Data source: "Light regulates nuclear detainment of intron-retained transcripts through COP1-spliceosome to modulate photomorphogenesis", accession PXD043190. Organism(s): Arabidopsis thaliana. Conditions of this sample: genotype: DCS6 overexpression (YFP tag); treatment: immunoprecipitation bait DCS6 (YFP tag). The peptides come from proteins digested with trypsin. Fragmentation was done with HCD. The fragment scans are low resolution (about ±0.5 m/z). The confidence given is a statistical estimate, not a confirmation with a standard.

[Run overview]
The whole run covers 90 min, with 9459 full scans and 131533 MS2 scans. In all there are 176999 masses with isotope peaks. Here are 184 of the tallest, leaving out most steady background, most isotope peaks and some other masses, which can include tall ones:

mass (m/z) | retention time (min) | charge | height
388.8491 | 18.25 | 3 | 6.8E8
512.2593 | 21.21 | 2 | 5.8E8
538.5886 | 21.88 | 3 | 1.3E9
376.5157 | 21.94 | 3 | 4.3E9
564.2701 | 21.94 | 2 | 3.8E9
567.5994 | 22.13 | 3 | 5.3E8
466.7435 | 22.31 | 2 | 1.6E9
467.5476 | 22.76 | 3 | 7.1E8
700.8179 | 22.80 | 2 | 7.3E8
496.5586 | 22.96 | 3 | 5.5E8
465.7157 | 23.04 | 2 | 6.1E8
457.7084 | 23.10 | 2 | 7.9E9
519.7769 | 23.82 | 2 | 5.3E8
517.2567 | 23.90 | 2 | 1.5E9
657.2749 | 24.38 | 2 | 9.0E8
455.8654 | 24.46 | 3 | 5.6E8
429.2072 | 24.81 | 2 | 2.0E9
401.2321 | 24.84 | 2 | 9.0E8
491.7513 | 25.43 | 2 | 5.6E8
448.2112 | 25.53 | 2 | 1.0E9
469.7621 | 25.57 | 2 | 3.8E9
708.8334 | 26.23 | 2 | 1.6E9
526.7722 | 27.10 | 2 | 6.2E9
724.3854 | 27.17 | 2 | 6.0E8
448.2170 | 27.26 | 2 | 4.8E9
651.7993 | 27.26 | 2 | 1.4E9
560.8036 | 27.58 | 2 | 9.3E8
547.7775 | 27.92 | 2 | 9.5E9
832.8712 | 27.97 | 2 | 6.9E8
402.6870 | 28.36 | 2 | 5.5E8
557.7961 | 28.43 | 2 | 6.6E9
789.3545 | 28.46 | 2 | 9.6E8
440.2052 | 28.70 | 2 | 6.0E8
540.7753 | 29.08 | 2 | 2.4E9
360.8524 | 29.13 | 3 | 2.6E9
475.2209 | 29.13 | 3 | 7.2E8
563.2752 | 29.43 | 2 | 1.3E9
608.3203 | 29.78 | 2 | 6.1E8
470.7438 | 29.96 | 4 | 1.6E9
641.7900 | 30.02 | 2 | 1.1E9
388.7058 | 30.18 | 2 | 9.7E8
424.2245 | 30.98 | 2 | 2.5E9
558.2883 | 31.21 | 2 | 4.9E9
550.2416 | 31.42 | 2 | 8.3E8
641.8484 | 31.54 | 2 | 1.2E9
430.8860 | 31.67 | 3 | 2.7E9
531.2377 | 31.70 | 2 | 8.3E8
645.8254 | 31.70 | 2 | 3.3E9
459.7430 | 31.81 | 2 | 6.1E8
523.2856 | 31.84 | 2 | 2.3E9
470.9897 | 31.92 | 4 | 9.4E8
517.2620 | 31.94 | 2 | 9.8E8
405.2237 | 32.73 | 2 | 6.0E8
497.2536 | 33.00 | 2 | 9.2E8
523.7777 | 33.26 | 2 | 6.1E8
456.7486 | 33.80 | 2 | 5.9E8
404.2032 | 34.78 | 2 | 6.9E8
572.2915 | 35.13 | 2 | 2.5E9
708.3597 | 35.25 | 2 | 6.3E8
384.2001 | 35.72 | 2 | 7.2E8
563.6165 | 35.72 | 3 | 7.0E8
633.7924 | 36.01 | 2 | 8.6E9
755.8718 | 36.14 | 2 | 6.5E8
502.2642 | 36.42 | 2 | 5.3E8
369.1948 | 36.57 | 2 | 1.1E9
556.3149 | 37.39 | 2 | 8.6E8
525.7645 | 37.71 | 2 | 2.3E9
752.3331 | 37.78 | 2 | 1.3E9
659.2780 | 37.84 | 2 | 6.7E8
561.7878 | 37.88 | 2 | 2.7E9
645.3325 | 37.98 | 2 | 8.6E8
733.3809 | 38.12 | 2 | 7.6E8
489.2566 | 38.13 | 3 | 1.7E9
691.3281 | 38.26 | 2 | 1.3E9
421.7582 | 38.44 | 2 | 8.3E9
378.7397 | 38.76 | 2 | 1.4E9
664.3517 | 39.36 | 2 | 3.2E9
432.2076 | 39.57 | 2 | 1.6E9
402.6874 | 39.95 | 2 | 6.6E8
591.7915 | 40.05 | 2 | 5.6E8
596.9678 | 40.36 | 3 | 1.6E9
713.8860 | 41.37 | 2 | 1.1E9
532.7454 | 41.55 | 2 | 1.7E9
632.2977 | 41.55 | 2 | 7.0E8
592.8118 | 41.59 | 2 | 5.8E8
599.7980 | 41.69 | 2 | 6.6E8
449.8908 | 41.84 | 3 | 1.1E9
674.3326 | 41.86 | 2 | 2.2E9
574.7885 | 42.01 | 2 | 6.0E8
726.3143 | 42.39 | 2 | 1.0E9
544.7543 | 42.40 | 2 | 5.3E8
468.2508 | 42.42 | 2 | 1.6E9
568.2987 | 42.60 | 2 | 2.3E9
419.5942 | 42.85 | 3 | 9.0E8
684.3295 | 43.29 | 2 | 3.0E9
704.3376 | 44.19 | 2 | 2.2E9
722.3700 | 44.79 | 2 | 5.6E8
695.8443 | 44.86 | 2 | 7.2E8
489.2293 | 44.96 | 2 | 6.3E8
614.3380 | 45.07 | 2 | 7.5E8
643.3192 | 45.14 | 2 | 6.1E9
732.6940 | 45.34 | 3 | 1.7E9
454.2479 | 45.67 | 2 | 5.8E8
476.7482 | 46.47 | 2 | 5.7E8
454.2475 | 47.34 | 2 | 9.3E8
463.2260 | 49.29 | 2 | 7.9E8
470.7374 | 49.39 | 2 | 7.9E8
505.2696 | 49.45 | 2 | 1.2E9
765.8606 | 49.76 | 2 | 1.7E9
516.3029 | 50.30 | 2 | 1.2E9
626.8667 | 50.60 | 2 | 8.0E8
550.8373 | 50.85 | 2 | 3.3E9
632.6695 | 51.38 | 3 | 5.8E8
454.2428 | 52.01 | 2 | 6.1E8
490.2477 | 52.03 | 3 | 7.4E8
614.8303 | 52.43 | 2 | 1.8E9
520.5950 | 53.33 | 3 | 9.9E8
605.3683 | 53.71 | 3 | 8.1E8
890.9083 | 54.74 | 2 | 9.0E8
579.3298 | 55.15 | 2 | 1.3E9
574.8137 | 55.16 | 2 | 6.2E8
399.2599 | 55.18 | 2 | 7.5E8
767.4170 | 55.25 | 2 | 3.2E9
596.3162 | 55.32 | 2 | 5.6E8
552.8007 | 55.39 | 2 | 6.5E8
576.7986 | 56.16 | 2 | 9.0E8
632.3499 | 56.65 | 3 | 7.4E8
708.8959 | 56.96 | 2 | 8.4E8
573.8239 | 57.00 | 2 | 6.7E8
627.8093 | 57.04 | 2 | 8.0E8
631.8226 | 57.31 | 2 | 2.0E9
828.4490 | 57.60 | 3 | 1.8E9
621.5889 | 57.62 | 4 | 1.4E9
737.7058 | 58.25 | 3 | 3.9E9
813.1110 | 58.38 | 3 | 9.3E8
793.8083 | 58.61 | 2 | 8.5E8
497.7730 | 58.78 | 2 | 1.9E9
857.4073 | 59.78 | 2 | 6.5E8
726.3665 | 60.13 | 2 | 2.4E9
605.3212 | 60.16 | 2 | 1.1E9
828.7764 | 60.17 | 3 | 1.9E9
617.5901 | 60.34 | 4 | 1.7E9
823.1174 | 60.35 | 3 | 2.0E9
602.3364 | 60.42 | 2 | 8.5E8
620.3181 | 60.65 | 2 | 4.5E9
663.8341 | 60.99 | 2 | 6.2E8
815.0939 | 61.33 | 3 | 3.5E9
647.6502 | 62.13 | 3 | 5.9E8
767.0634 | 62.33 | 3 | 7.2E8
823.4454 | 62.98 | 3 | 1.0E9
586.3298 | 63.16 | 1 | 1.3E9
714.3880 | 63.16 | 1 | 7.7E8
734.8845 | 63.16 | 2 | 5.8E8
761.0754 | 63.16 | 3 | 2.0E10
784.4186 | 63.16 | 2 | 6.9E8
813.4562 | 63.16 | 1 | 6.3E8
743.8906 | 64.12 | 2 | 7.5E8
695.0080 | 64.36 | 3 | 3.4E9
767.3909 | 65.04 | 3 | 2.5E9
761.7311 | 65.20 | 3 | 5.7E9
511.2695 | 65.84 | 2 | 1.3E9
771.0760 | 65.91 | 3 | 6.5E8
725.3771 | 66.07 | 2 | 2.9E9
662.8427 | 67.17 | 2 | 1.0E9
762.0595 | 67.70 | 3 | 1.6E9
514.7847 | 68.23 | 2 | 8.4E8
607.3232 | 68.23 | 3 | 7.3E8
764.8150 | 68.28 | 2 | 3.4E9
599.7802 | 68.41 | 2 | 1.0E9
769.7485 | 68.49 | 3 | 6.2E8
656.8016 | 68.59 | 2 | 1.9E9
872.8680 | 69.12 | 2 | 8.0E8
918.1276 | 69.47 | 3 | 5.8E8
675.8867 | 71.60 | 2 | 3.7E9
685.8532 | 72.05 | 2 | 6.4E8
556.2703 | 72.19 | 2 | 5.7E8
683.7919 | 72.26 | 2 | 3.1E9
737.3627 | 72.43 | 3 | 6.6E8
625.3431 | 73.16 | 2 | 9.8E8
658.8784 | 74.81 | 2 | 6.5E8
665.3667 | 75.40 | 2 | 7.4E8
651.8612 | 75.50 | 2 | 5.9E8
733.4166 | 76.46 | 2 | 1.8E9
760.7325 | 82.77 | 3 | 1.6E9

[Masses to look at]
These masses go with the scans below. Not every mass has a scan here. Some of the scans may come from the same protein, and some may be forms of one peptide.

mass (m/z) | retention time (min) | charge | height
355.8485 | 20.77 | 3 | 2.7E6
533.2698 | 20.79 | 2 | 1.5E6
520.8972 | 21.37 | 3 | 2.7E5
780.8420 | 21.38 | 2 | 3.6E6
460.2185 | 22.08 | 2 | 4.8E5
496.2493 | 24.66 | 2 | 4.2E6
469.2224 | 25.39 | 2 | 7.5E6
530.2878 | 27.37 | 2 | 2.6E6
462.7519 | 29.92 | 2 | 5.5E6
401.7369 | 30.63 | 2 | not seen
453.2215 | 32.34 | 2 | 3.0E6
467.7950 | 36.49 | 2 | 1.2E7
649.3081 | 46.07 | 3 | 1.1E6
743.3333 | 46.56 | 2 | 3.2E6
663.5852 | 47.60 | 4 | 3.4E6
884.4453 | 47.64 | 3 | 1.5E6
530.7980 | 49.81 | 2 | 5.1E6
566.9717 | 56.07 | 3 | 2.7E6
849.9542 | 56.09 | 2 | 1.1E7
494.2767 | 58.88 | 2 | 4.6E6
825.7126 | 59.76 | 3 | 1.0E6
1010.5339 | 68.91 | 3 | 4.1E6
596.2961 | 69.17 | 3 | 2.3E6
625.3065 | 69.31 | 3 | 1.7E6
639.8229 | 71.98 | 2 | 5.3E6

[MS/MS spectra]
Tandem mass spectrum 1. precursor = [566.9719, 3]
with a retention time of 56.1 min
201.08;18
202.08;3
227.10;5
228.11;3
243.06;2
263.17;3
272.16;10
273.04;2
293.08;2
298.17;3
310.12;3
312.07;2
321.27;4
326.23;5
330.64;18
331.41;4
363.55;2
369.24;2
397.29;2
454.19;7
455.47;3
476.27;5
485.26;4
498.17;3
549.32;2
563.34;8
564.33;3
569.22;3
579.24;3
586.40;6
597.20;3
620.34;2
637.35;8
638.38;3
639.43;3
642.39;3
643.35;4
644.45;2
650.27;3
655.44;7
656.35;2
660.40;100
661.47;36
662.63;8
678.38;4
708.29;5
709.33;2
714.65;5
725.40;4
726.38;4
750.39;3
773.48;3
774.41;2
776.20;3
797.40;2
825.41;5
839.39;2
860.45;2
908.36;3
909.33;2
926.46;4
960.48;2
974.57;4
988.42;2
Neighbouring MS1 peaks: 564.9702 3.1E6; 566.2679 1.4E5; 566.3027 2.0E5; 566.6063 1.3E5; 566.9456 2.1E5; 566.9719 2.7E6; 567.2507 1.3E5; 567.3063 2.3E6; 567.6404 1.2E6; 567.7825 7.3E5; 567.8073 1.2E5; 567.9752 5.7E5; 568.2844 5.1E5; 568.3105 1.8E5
Fragment matches: {"201.08": "b2", "272.16": "b3", "330.64": "y6^2", "369.24": "b4", "476.27": "y4", "498.17": "b5", "563.34": "y5", "564.33": "y5 iso1", "642.39": "y6-18", "643.35": "y6-17", "660.40": "y6", "661.47": "y6 iso1", "725.40": "b7", "773.48": "y7", "839.39": "b8", "860.45": "y8", "926.46": "b9", "974.57": "y9"}
Peptide: SLAPEVQNSIPSSLTR (prob. 0.99)

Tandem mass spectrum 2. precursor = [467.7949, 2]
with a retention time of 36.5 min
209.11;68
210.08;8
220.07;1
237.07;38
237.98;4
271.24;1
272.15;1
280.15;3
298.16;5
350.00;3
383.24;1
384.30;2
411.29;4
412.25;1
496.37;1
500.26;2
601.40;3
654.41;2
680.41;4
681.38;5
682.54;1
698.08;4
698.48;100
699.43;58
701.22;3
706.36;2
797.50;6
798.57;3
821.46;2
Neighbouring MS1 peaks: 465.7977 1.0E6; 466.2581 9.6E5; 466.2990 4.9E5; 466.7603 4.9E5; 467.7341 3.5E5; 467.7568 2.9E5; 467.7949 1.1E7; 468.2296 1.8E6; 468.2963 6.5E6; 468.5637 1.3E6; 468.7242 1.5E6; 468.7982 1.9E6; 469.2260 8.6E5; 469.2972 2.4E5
Fragment matches: {"209.11": "a2", "237.07": "b2", "601.40": "y5", "680.41": "y6-18", "681.38": "y6-17", "682.54": "y6-17 iso1", "698.48": "y6", "699.43": "y6 iso1", "797.50": "y7", "798.57": "y7 iso1"}
Peptide: HVPTVILR (prob. 0.99)

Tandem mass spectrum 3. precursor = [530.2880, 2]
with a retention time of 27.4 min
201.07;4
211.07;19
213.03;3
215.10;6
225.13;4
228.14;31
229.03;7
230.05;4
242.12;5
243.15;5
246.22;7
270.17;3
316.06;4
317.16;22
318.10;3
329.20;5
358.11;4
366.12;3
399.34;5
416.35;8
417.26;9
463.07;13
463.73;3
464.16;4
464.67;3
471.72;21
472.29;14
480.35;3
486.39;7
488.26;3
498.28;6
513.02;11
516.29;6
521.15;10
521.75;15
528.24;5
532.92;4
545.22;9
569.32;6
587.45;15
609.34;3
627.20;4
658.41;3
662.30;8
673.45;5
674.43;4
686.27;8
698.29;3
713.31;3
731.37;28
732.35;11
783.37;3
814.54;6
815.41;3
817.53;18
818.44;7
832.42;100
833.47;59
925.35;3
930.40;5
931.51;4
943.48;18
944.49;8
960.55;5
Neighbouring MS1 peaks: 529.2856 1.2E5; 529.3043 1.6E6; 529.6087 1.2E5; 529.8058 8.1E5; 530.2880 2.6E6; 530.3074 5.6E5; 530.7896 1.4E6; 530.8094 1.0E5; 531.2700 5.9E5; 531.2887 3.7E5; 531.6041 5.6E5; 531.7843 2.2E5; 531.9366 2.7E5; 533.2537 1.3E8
Fragment matches: {"211.07": "b2-17", "228.14": "b2", "246.22": "y2", "317.16": "y3", "329.20": "b3", "358.11": "a4", "399.34": "y4-17", "416.35": "y4", "471.72": "y9-18^2", "498.28": "b5-17", "521.15": "prec-18^2", "528.24": "y5-17", "545.22": "y5", "627.20": "b6-17", "713.31": "y7-18", "731.37": "y7", "732.35": "y7 iso1", "832.42": "y8", "833.47": "y8 iso1", "943.48": "y9-17", "944.49": "y9-17 iso1", "960.55": "y9"}
Peptide: VQTGEEVAVK (prob. 0.99)

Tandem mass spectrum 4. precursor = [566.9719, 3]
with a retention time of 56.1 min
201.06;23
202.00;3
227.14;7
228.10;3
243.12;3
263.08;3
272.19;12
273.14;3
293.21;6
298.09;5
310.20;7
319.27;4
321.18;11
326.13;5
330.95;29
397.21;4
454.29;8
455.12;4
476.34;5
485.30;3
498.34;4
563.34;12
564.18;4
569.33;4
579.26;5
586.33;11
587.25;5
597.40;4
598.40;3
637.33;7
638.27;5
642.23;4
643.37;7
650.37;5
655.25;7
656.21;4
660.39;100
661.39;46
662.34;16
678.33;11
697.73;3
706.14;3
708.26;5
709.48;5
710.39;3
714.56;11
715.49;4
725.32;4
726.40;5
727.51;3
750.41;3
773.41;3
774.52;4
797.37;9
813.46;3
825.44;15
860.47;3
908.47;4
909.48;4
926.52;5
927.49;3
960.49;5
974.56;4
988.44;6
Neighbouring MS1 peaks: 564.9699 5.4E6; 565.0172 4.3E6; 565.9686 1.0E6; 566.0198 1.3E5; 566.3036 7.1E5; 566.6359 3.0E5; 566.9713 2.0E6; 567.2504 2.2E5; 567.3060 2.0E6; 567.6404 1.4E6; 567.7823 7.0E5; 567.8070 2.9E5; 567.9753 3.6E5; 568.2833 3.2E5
The same precursor as scan 1 and at about the same time. The peaks in common include that scan's b9, y4, y5, y6, y6^2, y7, y8 and y9.
Fragment matches: {"201.06": "b2", "272.19": "b3", "330.95": "y6^2", "476.34": "y4", "498.34": "b5", "563.34": "y5", "564.18": "y5 iso1", "597.40": "b6", "643.37": "y6-17", "660.39": "y6", "661.39": "y6 iso1", "714.56": "y13^2", "725.32": "b7", "773.41": "y7", "797.37": "y15-18^2", "860.47": "y8", "908.47": "b9-18", "926.52": "b9", "927.49": "b9 iso1", "974.56": "y9"}
Peptide: SLAPEVQNSIPSSLTR (prob. 0.99)

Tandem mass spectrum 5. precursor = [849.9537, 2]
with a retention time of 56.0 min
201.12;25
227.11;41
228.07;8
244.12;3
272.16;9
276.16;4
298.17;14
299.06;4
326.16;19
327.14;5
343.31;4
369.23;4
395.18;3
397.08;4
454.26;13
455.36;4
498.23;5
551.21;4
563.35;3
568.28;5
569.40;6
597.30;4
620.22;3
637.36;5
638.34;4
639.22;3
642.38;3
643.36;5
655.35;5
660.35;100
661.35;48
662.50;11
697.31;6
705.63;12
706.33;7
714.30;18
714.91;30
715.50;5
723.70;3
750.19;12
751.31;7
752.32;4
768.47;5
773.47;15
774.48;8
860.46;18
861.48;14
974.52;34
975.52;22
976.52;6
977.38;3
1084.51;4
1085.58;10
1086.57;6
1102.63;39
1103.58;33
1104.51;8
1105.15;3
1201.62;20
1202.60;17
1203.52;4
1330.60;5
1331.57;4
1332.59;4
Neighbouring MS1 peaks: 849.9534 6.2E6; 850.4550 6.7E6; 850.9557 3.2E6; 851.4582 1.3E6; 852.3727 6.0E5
The same neutral mass as scan 1, at another charge and at about the same time. Shared peaks include scan 1's b3, b4, b5, y5, y6, y7, y8 and y9.
Fragment matches: {"201.12": "b2", "244.12": "a3", "272.16": "b3", "276.16": "y2", "369.23": "b4", "498.23": "b5", "563.35": "y5", "569.40": "a6", "597.30": "b6", "642.38": "y6-18", "643.36": "y6-17", "660.35": "y6", "661.35": "y6 iso1", "697.31": "a7", "705.63": "y13-18^2", "714.30": "y13^2", "750.19": "y14^2", "773.47": "y7", "774.48": "y7 iso1", "860.46": "y8", "974.52": "y9", "975.52": "y9 iso1", "1084.51": "y10-18", "1085.58": "y10-17", "1086.57": "y10-17 iso1", "1102.63": "y10", "1103.58": "y10 iso1", "1201.62": "y11", "1202.60": "y11 iso1", "1330.60": "y12", "1331.57": "y12 iso1"}
Peptide: SLAPEVQNSIPSSLTR (prob. 0.99)

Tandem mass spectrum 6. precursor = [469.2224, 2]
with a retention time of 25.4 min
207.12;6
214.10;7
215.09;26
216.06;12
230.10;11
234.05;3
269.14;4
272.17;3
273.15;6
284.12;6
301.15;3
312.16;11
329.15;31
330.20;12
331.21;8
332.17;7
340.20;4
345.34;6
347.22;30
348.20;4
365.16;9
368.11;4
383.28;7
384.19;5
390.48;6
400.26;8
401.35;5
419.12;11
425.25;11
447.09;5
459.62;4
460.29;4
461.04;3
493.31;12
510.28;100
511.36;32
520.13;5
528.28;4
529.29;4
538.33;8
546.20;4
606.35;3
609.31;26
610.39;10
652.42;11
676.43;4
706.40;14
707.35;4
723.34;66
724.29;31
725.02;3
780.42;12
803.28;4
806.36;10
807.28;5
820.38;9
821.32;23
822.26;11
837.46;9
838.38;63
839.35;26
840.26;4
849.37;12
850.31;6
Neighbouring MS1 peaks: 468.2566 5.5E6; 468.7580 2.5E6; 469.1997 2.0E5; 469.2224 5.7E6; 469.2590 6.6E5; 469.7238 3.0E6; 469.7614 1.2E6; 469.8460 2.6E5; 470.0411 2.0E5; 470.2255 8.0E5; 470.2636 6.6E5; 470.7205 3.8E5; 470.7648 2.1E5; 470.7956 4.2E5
Fragment matches: {"215.09": "b2", "272.17": "y2-18", "273.15": "y2-17", "301.15": "a3", "312.16": "b3-17", "329.15": "b3", "347.22": "y3", "400.26": "a4", "460.29": "prec-18^2", "510.28": "y4", "511.36": "y4 iso1", "609.31": "y5", "610.39": "y5 iso1", "723.34": "y6", "724.29": "y6 iso1", "820.38": "y7-18", "821.32": "y7-17", "822.26": "y7-17 iso1", "838.38": "y7", "839.35": "y7 iso1"}
Peptide: VDNVYGDR (prob. 0.99)

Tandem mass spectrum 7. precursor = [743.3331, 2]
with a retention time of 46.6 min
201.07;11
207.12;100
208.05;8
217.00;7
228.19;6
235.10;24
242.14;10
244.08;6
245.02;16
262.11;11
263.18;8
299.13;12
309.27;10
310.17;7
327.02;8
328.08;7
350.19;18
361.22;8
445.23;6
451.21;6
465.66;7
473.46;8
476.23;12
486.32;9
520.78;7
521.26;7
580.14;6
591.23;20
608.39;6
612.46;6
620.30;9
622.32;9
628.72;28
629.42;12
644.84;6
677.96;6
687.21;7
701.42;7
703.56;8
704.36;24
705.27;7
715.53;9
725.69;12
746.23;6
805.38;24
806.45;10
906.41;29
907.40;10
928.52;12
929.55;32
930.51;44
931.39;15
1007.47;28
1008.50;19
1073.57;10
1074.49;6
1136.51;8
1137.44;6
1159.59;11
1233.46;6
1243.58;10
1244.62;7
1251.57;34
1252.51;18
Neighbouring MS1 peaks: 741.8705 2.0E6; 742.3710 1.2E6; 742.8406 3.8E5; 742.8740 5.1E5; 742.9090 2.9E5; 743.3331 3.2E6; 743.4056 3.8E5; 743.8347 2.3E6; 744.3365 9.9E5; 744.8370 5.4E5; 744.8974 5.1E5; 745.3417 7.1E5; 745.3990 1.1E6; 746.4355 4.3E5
Fragment matches: {"207.12": "a2", "217.00": "b2-18", "235.10": "b2", "244.08": "y2-18", "245.02": "y2-17", "262.11": "y2", "350.19": "b3", "361.22": "y3", "451.21": "a4", "476.23": "y4", "580.14": "b5", "591.23": "y5", "704.36": "y6", "705.27": "y6 iso1", "805.38": "y7", "806.45": "y7 iso1", "906.41": "y8", "907.40": "y8 iso1", "1007.47": "y9", "1008.50": "y9 iso1", "1136.51": "y10", "1137.44": "y10 iso1", "1233.46": "y11-18", "1251.57": "y11", "1252.51": "y11 iso1"}
Peptide: SFDETTTLDDVDK (prob. 0.99)

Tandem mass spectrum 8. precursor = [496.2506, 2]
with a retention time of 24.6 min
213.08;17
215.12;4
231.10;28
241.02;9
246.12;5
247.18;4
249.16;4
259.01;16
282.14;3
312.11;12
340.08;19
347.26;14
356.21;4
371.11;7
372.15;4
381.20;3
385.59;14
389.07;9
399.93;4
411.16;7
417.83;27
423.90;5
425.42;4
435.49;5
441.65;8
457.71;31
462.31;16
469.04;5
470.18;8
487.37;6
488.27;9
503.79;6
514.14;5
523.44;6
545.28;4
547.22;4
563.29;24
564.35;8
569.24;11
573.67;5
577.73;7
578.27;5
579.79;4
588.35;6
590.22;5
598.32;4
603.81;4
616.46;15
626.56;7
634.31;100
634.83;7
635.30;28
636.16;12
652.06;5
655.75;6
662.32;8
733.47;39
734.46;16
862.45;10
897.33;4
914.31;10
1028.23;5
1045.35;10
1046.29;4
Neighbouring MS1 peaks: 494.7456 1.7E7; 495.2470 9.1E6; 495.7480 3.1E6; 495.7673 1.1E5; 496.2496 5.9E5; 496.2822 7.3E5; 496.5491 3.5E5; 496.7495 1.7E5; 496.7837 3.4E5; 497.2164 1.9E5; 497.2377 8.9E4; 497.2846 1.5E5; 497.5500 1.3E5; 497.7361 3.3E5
Fragment matches: {"231.10": "a2", "241.02": "b2-18", "246.12": "y2", "259.01": "b2", "282.14": "y5^2", "340.08": "b3-18", "347.26": "y3", "411.16": "b4-18", "462.31": "y4", "487.37": "prec-18^2", "545.28": "y5-18", "563.29": "y5", "564.35": "y5 iso1", "634.31": "y6", "733.47": "y7", "734.46": "y7 iso1", "862.45": "y8"}
Peptide: EEVATDTVK (prob. 0.99)

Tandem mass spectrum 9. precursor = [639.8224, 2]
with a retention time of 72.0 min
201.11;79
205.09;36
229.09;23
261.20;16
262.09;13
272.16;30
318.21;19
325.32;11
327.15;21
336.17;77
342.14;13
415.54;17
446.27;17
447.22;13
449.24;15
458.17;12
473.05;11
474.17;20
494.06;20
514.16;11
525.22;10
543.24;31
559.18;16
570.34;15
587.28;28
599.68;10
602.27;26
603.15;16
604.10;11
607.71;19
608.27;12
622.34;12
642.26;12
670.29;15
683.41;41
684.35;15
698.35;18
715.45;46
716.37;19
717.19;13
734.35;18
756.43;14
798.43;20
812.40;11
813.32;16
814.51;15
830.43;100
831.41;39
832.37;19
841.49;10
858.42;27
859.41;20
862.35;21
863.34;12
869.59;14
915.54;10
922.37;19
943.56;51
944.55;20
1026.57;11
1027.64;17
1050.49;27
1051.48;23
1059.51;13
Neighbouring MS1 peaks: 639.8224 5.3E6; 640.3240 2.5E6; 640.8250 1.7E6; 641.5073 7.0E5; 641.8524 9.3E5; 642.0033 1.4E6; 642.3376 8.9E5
Fragment matches: {"201.11": "a2", "229.09": "b2", "336.17": "y3", "449.24": "y4", "683.41": "b6", "684.35": "b6 iso1", "812.40": "b7-18", "830.43": "b7", "831.41": "b7 iso1", "915.54": "a8", "922.37": "y8", "943.56": "b8", "944.55": "b8 iso1", "1050.49": "y9"}
Peptide: DIKPDNFLM[+15.9949]GL (prob. 0.90); alternatively DLKPDNFLM[+15.9949]GL (prob. 0.05)
These differ only by I and L, which have the same mass.

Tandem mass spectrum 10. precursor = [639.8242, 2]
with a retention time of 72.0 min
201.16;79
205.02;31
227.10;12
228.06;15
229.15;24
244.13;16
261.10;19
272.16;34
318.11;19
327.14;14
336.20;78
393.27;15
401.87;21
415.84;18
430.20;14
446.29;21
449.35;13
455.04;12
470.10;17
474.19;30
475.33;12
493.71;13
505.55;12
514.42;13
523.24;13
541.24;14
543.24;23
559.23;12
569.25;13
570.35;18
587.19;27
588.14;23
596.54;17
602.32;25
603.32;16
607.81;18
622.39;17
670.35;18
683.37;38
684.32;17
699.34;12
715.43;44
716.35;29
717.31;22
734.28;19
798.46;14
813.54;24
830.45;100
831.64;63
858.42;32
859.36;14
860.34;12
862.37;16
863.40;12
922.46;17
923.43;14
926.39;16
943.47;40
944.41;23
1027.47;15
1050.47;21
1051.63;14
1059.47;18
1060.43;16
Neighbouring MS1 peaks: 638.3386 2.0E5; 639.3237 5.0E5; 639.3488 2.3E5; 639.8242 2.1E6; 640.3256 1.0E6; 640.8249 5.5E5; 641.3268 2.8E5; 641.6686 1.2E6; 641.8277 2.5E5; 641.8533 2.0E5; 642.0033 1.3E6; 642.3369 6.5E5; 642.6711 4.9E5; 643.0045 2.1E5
The same precursor as scan 9 and at about the same time. Recurring here: that scan's b2, b6, b7, b8, y3, y4, y8 and y9.
Fragment matches: {"201.16": "a2", "229.15": "b2", "336.20": "y3", "449.35": "y4", "569.25": "b5", "683.37": "b6", "684.32": "b6 iso1", "830.45": "b7", "831.64": "b7 iso1", "922.46": "y8", "943.47": "b8", "944.41": "b8 iso1", "1050.47": "y9", "1051.63": "y9 iso1"}
Peptide: DIKPDNFLM[+15.9949]GL (prob. 0.95); alternatively DLKPDNFLM[+15.9949]GL (prob. 0.05)
These differ only by I and L, which have the same mass.

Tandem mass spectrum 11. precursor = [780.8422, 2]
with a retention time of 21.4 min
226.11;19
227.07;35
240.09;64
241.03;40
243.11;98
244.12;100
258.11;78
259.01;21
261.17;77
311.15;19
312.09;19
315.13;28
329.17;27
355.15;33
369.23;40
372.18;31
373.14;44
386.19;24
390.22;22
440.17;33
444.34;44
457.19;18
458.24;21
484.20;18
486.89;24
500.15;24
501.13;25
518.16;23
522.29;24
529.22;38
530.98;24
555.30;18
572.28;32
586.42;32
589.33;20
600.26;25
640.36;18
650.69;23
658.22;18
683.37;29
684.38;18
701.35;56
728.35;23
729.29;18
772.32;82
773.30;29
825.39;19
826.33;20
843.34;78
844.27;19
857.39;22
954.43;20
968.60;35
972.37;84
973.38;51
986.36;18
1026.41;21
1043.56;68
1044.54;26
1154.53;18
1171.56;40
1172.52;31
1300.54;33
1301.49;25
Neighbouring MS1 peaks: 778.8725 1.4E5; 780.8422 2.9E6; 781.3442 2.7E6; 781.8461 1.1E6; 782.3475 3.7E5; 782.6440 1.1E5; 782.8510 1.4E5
Fragment matches: {"243.11": "y2-18", "261.17": "y2", "315.13": "b3", "390.22": "y3", "444.34": "b4", "486.89": "b9^2", "500.15": "y4-18", "501.13": "y4-17", "518.16": "y4", "522.29": "b10^2", "555.30": "b5-17", "572.28": "b5", "586.42": "b11^2", "589.33": "y5", "683.37": "b6-18", "701.35": "b6", "825.39": "b8-18", "826.33": "b8-17", "843.34": "b8", "844.27": "b8 iso1", "954.43": "b9-18", "972.37": "b9", "973.38": "b9 iso1", "1026.41": "b10-17", "1043.56": "b10", "1044.54": "b10 iso1", "1154.53": "b11-17", "1171.56": "b11", "1172.52": "b11 iso1", "1300.54": "b12", "1301.49": "b12 iso1"}
Peptide: ANEEKEAAEAQEQN (prob. 0.99)

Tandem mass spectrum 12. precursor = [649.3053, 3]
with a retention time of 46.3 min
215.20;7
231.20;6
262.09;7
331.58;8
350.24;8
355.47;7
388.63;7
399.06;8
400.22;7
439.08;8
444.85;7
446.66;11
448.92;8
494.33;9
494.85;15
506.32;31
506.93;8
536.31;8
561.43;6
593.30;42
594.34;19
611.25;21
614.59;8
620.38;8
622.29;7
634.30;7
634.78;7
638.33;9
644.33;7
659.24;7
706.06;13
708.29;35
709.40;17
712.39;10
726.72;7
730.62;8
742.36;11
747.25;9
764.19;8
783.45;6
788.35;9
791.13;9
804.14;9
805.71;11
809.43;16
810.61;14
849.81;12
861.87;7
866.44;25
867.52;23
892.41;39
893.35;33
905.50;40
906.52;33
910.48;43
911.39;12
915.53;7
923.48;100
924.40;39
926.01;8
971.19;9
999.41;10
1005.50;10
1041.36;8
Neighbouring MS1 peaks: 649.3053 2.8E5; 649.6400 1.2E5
Fragment matches: {"262.09": "b2", "506.32": "y4", "593.30": "y5", "594.34": "y5 iso1", "611.25": "b5", "708.29": "y6 or b6", "804.14": "b16-18^2", "809.43": "y7 or b7", "866.44": "y8", "892.41": "b8-18", "910.48": "b8", "911.39": "b8 iso1", "923.48": "y9", "924.40": "y9 iso1", "1005.50": "b9-18"}
Peptide: FNHPDPTTIGGTDSPSFR (prob. 0.99)

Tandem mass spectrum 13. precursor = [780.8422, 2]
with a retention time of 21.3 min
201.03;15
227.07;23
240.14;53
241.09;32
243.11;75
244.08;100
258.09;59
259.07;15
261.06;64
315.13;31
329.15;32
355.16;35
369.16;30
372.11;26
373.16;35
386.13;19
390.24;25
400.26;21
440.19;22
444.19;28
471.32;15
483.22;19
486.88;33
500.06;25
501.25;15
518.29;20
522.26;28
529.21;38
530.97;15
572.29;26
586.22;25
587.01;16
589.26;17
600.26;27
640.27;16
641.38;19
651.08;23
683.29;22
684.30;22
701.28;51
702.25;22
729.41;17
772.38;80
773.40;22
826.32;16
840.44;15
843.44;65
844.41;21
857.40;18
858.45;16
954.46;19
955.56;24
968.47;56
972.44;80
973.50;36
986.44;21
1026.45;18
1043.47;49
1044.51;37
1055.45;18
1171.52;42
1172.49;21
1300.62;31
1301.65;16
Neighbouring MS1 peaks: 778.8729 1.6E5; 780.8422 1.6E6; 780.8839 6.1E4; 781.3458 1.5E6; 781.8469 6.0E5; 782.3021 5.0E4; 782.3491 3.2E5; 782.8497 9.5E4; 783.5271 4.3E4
Same precursor as scan 11 and at about the same time. Recurring here: that scan's b10, b10^2, b11, b12, y2, y3, y4 and y5.
Fragment matches: {"243.11": "y2-18", "244.08": "y2-17", "261.06": "y2", "315.13": "b3", "372.11": "y3-18", "373.16": "y3-17", "390.24": "y3", "444.19": "b4", "486.88": "b9^2", "518.29": "y4", "522.26": "b10^2", "572.29": "b5", "589.26": "y5", "683.29": "b6-18", "701.28": "b6", "702.25": "b6 iso1", "826.32": "b8-17", "843.44": "b8", "844.41": "b8 iso1", "954.46": "b9-18", "972.44": "b9", "973.50": "b9 iso1", "1026.45": "b10-17", "1043.47": "b10", "1044.51": "b10 iso1", "1171.52": "b11", "1172.49": "b11 iso1", "1300.62": "b12", "1301.65": "b12 iso1"}
Peptide: ANEEKEAAEAQEQN (prob. 0.98)

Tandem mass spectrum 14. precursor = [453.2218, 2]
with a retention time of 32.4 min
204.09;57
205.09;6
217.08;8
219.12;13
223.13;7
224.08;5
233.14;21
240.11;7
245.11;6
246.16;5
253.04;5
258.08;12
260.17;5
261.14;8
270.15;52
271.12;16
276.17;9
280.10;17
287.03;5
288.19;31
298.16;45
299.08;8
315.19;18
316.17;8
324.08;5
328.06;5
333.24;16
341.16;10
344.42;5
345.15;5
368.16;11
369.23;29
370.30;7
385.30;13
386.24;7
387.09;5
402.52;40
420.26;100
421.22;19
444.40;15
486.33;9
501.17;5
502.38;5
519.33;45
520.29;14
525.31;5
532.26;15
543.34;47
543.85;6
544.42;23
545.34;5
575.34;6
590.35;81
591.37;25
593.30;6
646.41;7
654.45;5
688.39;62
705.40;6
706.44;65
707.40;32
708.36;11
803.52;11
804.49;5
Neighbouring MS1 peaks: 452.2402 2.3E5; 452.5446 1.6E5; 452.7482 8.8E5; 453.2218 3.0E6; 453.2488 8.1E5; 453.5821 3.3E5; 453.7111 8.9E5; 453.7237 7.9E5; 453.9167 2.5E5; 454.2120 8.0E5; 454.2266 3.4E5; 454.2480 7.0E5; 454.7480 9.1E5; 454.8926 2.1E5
Fragment matches: {"204.09": "y2", "260.17": "y5^2", "288.19": "a2", "298.16": "b2-18", "315.19": "y3-18", "333.24": "y3", "369.23": "b3-18", "370.30": "b3-18 iso1", "420.26": "y4", "421.22": "y4 iso1", "444.40": "prec-18^2", "486.33": "b4", "502.38": "y5-17", "519.33": "y5", "520.29": "y5 iso1", "590.35": "y6", "591.37": "y6 iso1"}
Peptide: EWAVSEGK (prob. 0.99)

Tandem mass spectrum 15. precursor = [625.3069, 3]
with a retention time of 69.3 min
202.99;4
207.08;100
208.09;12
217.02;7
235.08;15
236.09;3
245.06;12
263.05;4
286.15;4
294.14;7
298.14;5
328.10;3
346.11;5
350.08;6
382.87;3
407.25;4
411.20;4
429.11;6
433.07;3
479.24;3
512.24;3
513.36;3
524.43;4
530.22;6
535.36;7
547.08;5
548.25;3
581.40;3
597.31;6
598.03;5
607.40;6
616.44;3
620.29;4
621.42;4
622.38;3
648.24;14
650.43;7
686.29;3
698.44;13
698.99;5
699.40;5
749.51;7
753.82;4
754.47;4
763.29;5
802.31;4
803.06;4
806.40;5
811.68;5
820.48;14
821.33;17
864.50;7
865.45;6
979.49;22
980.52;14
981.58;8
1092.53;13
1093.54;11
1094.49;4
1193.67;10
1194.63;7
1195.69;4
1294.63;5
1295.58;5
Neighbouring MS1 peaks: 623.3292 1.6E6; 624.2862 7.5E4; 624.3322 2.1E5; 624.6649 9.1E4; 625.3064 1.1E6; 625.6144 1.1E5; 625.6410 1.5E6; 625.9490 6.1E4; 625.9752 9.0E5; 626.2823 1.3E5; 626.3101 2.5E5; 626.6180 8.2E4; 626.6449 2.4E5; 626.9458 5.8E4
Against scan 7, the neutral mass is about 388.25 Da heavier. Recurring here: scan 7's b2 and b3. Moved by the same mass: scan 7's y2 to 650.43 (y5 here), y3 to 749.51 (y6 here), y5 to 979.49 (y8 here), y6 to 1092.53 (y9 here), y7 to 1193.67 (y10 here).
Fragment matches: {"207.08": "a2", "235.08": "b2", "294.14": "y2", "350.08": "b3", "407.25": "y3", "479.24": "b4", "535.36": "y4", "597.31": "y10^2", "648.24": "y11^2", "650.43": "y5", "698.44": "y12^2", "749.51": "y6", "820.48": "y14^2", "979.49": "y8", "980.52": "y8 iso1", "1092.53": "y9", "1093.54": "y9 iso1", "1193.67": "y10", "1194.63": "y10 iso1", "1294.63": "y11", "1295.58": "y11 iso1"}
Peptide: SFDETTTLDDVDKLFK (prob. 0.99)

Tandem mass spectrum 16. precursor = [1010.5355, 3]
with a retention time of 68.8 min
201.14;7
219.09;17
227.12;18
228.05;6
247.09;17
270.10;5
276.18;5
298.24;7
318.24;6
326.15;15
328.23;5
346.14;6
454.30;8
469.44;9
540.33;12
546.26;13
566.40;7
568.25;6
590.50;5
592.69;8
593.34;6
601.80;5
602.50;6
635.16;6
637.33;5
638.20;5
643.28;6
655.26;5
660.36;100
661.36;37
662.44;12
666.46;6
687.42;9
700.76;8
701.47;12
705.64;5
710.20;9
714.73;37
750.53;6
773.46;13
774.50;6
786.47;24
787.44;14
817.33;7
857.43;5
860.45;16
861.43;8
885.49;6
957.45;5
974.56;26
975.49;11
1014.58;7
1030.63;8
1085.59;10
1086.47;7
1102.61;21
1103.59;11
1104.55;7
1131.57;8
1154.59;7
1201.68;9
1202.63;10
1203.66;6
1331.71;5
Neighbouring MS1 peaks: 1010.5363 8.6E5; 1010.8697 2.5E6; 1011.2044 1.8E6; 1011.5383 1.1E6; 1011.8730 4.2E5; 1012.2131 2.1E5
Compared with scan 1, this peptide measures about 1330.69 Da heavier. Recurring here: that scan's y6, y7, y8 and y9.
Fragment matches: {"219.09": "a2", "247.09": "b2", "276.18": "y2", "318.24": "b3", "546.26": "y5-17", "566.40": "b11^2", "643.28": "y6-17", "660.36": "y6", "661.36": "y6 iso1", "687.42": "b7", "710.20": "b14^2", "714.73": "y13^2", "773.46": "y7", "774.50": "y7 iso1", "786.47": "b8", "787.44": "b8 iso1", "860.45": "y8", "861.43": "y8 iso1", "957.45": "y9-17", "974.56": "y9", "975.49": "y9 iso1", "1030.63": "b10", "1085.59": "b21^2 or y10-17", "1102.61": "y10", "1103.59": "y10 iso1", "1131.57": "b11", "1201.68": "y11", "1202.63": "b12", "1203.66": "b12 iso1", "1331.71": "b13"}
Peptide: VFASGKPVPFTAESLAPEVQNSIPSSLTR (prob. 0.99)

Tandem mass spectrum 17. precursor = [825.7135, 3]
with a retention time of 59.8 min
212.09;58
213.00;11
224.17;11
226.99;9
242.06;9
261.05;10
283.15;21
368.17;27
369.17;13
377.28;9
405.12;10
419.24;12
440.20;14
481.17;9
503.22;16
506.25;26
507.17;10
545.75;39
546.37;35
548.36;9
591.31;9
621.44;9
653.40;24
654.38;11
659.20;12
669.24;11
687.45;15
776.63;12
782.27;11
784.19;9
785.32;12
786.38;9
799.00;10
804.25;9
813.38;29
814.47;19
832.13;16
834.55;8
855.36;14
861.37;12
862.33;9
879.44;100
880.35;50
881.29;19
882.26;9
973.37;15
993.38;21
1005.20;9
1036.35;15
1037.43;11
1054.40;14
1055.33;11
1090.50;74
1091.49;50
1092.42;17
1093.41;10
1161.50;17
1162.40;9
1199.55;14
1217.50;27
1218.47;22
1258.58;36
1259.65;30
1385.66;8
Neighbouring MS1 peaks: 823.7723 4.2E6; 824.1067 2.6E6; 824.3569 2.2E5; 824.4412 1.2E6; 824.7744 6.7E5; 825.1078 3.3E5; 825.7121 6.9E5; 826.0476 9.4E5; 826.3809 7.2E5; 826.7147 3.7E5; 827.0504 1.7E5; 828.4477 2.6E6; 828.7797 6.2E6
Fragment matches: {"261.05": "y2", "368.17": "b3", "419.24": "y4", "440.20": "y8^2", "503.22": "a4", "506.25": "y5", "507.17": "y5 iso1", "545.75": "y10^2", "653.40": "y6", "654.38": "y6 iso1", "782.27": "y7", "785.32": "a8", "799.00": "b16^2", "813.38": "b8", "814.47": "b8 iso1", "832.13": "y16^2", "861.37": "y8-18", "879.44": "y8", "880.35": "y8 iso1", "993.38": "y9", "1036.35": "b11-18", "1037.43": "b11-18 iso1", "1054.40": "b11 or y21^2", "1090.50": "y10", "1091.49": "y10 iso1", "1161.50": "y11", "1162.40": "y11 iso1", "1199.55": "b12-18", "1217.50": "b12", "1218.47": "b12 iso1", "1258.58": "y12", "1259.65": "y12 iso1", "1385.66": "b14"}
Peptide: FGYYPGGAPGSYPAPNPEFSTGNK (prob. 0.99)

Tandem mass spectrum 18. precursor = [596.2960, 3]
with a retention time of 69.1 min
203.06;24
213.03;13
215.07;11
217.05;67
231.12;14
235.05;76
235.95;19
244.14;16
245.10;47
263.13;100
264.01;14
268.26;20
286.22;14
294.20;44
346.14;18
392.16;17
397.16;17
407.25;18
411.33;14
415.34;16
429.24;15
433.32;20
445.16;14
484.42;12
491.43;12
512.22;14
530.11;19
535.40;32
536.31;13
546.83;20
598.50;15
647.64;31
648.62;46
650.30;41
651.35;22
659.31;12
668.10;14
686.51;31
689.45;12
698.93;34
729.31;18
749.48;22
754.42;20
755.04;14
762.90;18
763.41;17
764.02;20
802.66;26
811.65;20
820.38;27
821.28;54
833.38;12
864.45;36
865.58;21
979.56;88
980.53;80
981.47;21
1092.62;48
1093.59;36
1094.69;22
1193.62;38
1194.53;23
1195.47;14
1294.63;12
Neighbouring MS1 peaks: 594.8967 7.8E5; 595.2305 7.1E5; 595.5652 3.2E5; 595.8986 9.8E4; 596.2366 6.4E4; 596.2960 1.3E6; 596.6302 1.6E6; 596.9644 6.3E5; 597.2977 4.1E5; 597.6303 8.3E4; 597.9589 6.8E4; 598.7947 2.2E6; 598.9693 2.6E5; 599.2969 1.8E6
Compared with scan 15, the neutral mass is about 87.03 Da lighter. Shared peaks include that scan's y4, y5, y6, y8, y9, y10, y11 and y14^2. Shifted by that mass: that scan's b3 to 263.13 (b2 here), b4 to 392.16 (b3 here).
Fragment matches: {"235.05": "a2", "245.10": "b2-18", "263.13": "b2", "268.26": "y4^2", "294.20": "y2", "392.16": "b3", "407.25": "y3", "535.40": "y4", "536.31": "y4 iso1", "546.83": "y9^2", "647.64": "y11^2", "650.30": "y5", "651.35": "y5 iso1", "689.45": "y12-18^2", "749.48": "y6", "762.90": "y13^2", "820.38": "y14^2", "821.28": "b14^2", "864.45": "y7", "865.58": "y7 iso1", "979.56": "y8", "1092.62": "y9", "1093.59": "y9 iso1", "1193.62": "y10", "1194.53": "y10 iso1", "1294.63": "y11"}
Peptide: FDETTTLDDVDKLFK (prob. 0.99)

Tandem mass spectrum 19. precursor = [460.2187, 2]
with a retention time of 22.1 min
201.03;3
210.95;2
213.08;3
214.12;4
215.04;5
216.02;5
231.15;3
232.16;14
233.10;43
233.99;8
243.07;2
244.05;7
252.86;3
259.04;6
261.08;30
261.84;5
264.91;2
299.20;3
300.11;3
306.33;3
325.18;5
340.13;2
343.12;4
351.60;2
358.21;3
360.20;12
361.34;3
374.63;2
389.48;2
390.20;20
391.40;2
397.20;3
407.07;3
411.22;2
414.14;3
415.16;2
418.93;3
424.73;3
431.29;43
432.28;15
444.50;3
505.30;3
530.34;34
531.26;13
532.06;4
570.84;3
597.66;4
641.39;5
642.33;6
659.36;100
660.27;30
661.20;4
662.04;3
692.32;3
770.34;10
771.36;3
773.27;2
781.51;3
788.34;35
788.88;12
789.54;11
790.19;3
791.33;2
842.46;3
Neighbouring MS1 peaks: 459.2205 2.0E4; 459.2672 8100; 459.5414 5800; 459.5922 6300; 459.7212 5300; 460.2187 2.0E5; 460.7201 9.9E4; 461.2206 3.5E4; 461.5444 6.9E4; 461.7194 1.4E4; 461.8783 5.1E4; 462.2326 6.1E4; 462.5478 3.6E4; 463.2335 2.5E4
Fragment matches: {"214.12": "y2-18", "232.16": "y2", "233.10": "a2", "243.07": "b2-18", "261.08": "b2", "360.20": "y3", "361.34": "y3 iso1", "390.20": "b3", "391.40": "b3 iso1", "431.29": "y4", "432.28": "y4 iso1", "530.34": "y5", "531.26": "y5 iso1", "641.39": "y6-18", "642.33": "y6-17", "659.36": "y6", "660.27": "y6 iso1", "770.34": "y7-18", "788.34": "y7"}
Peptide: MEEVAQGR (prob. 0.99)

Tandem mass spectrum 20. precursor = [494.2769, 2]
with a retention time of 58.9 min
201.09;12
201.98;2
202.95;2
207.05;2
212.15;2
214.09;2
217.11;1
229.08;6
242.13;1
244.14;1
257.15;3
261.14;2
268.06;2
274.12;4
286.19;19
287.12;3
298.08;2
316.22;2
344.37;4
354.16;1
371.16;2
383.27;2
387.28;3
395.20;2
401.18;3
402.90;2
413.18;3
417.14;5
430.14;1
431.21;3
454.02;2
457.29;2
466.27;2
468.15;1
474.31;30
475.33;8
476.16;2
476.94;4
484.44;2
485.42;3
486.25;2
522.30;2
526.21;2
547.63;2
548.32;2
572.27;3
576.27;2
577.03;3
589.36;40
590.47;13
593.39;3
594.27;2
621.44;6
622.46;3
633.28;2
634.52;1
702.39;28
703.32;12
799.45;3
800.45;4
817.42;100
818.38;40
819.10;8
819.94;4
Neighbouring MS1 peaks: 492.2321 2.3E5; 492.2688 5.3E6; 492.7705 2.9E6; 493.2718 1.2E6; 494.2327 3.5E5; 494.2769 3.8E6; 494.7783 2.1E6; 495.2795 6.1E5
Fragment matches: {"257.15": "y2-17", "274.12": "y2", "286.19": "b3", "387.28": "y3", "474.31": "y4", "475.33": "y4 iso1", "485.42": "prec-18^2", "572.27": "y5-17", "589.36": "y5", "590.47": "y5 iso1", "702.39": "y6", "703.32": "y6 iso1", "799.45": "y7-18", "800.45": "y7-17", "817.42": "y7", "818.38": "y7 iso1"}
Peptide: GIDLDSIVR (prob. 0.99)

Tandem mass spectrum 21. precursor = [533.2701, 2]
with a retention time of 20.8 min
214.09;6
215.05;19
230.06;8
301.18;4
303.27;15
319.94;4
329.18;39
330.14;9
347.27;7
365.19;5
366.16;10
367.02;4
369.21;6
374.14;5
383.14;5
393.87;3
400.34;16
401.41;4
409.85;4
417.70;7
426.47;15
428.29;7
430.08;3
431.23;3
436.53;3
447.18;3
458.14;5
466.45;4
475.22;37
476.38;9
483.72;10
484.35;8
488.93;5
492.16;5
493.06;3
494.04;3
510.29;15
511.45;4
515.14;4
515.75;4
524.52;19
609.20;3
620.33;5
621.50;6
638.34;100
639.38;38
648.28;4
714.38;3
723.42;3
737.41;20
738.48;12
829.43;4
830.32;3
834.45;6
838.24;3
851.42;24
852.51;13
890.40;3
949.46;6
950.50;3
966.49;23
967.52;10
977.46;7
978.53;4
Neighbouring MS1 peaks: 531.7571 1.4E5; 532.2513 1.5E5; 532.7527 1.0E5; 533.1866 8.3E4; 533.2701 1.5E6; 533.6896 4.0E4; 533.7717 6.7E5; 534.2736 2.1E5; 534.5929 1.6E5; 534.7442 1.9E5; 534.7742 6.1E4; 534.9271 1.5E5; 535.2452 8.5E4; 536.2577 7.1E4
Compared with scan 6, this peptide measures about 128.10 Da heavier. Shared peaks include that scan's b2 and b3. Moved by the same mass: scan 6's y3 to 475.22 (y4 here), y4 to 638.34 (y5 here), y5 to 737.41 (y6 here), y6 to 851.42 (y7 here), y7 to 966.49 (y8 here).
Fragment matches: {"215.05": "b2", "301.18": "a3", "303.27": "y2", "329.18": "b3", "369.21": "y6^2", "426.47": "y7^2", "428.29": "b4", "475.22": "y4", "476.38": "y4 iso1", "483.72": "y8^2", "524.52": "prec-18^2", "638.34": "y5", "639.38": "y5 iso1", "648.28": "b6", "737.41": "y6", "738.48": "y6 iso1", "834.45": "y7-17", "851.42": "y7", "852.51": "y7 iso1", "949.46": "y8-17", "950.50": "y8-17 iso1", "966.49": "y8", "967.52": "y8 iso1"}
Peptide: VDNVYGDRK (prob. 0.99)

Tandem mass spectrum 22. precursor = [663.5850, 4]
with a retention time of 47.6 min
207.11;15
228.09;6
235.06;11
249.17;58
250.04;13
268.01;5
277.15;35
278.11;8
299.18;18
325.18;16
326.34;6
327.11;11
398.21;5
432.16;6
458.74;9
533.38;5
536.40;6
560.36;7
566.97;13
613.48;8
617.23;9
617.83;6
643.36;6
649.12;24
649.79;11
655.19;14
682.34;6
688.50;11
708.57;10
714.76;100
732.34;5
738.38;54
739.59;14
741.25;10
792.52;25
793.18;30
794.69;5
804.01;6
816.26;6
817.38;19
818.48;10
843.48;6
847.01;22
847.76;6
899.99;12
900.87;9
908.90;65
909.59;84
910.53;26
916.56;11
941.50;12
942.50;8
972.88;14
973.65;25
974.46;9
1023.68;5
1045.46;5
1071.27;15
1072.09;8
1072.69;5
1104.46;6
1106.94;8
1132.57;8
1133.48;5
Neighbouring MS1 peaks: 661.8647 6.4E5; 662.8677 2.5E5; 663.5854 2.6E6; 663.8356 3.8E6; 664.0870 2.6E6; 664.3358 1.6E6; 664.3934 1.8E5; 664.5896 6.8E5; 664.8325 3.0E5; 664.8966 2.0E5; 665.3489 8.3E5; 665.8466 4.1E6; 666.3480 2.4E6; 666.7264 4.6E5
Fragment matches: {"249.17": "a2", "277.15": "b2", "432.16": "y3", "458.74": "y7^2", "536.40": "y13^3", "560.36": "y4", "566.97": "y9^2", "617.23": "y10^2", "649.12": "y16^3", "688.50": "y5", "714.76": "y18^3", "738.38": "y19^3", "792.52": "y20^3", "817.38": "y6", "847.01": "y21^3", "899.99": "y15-18^2", "908.90": "y15^2", "916.56": "y7", "972.88": "y16^2", "1071.27": "y18^2", "1132.57": "y9", "1133.48": "y9 iso1"}
Peptide: IYYAPVKPLEEDTSEVEQQKER (prob. 0.99)

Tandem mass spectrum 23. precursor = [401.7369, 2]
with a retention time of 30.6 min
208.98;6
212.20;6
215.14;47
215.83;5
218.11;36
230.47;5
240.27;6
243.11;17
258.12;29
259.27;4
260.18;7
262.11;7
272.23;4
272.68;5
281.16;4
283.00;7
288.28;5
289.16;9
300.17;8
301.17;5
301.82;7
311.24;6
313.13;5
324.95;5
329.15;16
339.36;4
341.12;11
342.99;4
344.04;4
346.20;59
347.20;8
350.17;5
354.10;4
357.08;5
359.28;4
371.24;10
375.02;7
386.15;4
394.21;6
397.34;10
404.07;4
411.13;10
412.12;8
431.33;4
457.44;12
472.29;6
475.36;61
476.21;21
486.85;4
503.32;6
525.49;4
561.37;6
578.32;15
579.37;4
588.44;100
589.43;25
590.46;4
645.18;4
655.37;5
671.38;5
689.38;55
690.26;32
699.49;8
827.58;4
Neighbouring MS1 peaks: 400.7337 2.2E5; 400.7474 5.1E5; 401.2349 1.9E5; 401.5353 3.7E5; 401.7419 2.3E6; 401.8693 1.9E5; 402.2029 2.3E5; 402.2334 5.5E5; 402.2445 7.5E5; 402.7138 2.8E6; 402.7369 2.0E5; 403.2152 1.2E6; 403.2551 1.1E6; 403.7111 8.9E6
Fragment matches: {"215.14": "b2", "218.11": "y2", "272.23": "y3-17", "289.16": "y3", "300.17": "a3", "329.15": "y4-17", "346.20": "y4", "475.36": "y5", "476.21": "y5 iso1", "588.44": "y6", "589.43": "y6 iso1", "671.38": "y7-18", "689.38": "y7", "690.26": "y7 iso1"}
Peptide: LTIEGAAK (prob. 0.99)

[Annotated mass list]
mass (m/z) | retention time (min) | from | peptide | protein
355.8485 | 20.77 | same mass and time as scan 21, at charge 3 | VDNVYGDRK | GLDP1
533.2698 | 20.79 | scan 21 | VDNVYGDRK | GLDP1
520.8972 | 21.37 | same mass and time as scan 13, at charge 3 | ANEEKEAAEAQEQN | IRP5
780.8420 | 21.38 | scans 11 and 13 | ANEEKEAAEAQEQN | IRP5
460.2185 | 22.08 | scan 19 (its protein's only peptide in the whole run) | MEEVAQGR | SPPA (rests on one peptide)
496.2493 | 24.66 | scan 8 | EEVATDTVK | Pinin/SDK/MemA protein domain-containing protein (A0A654E9Y9)
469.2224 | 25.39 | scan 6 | VDNVYGDR | GLDP1 (or a close relative)
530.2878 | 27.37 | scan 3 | VQTGEEVAVK | non-specific serine/threonine protein kinase (A0A7G2FDB0) (or a close relative)
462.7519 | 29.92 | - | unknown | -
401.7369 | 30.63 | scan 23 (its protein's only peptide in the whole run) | LTIEGAAK | hypothetical protein (A0A7G2ERH4) (rests on one peptide)
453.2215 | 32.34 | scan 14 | EWAVSEGK | LSF2
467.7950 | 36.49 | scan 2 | HVPTVILR | GLDP1
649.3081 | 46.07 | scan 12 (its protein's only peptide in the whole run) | FNHPDPTTIGGTDSPSFR | hypothetical protein (A0A7G2EW72) (rests on one peptide)
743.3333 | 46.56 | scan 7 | SFDETTTLDDVDK | GLDP1
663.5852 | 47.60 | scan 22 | IYYAPVKPLEEDTSEVEQQKER | Pinin/SDK/MemA protein domain-containing protein (A0A654E9Y9)
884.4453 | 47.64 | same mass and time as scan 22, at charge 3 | IYYAPVKPLEEDTSEVEQQKER | Pinin/SDK/MemA protein domain-containing protein (A0A654E9Y9)
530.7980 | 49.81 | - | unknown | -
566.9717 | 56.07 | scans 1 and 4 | SLAPEVQNSIPSSLTR | GLDP1
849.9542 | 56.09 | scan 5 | SLAPEVQNSIPSSLTR | GLDP1
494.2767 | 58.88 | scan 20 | GIDLDSIVR | LSF2
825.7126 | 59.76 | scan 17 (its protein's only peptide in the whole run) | FGYYPGGAPGSYPAPNPEFSTGNK | PIN7 (rests on one peptide)
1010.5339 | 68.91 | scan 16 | VFASGKPVPFTAESLAPEVQNSIPSSLTR | GLDP1
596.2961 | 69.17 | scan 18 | FDETTTLDDVDKLFK | GLDP1
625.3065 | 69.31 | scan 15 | SFDETTTLDDVDKLFK | GLDP1
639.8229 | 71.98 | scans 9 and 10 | DIKPDNFLM[+15.9949]GL | non-specific serine/threonine protein kinase (A0A7G2FDB0) (or a close relative)

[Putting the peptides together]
- Scans 1, 2, 4, 5, 6, 7, 15, 16, 18 and 21: 8 peptides of Glycine dehydrogenase (decarboxylating) 1, mitochondrial (GLDP1, Q94B78). These scans cover residues 160-167, 491-535 and 1011-1019 of its 1037 residues. 1 of the peptides could also come from a close relative.
- Scans 3, 9 and 10: 2 peptides of non-specific serine/threonine protein kinase (AT9943_LOCUS21169, A0A7G2FDB0). These scans cover residues 29-38 and 128-138 of its 1665 residues. Each could also come from a close relative.
- Scans 8 and 22: 2 peptides of Pinin/SDK/MemA protein domain-containing protein (At1g15200, A0A654E9Y9). These scans cover residues 315-336 and 449-457 of its 470 residues.
- Scans 14 and 20: 2 peptides of Phosphoglucan phosphatase LSF2, chloroplastic (LSF2, Q9SRK5). These scans cover residues 137-145 and 179-186 of its 282 residues.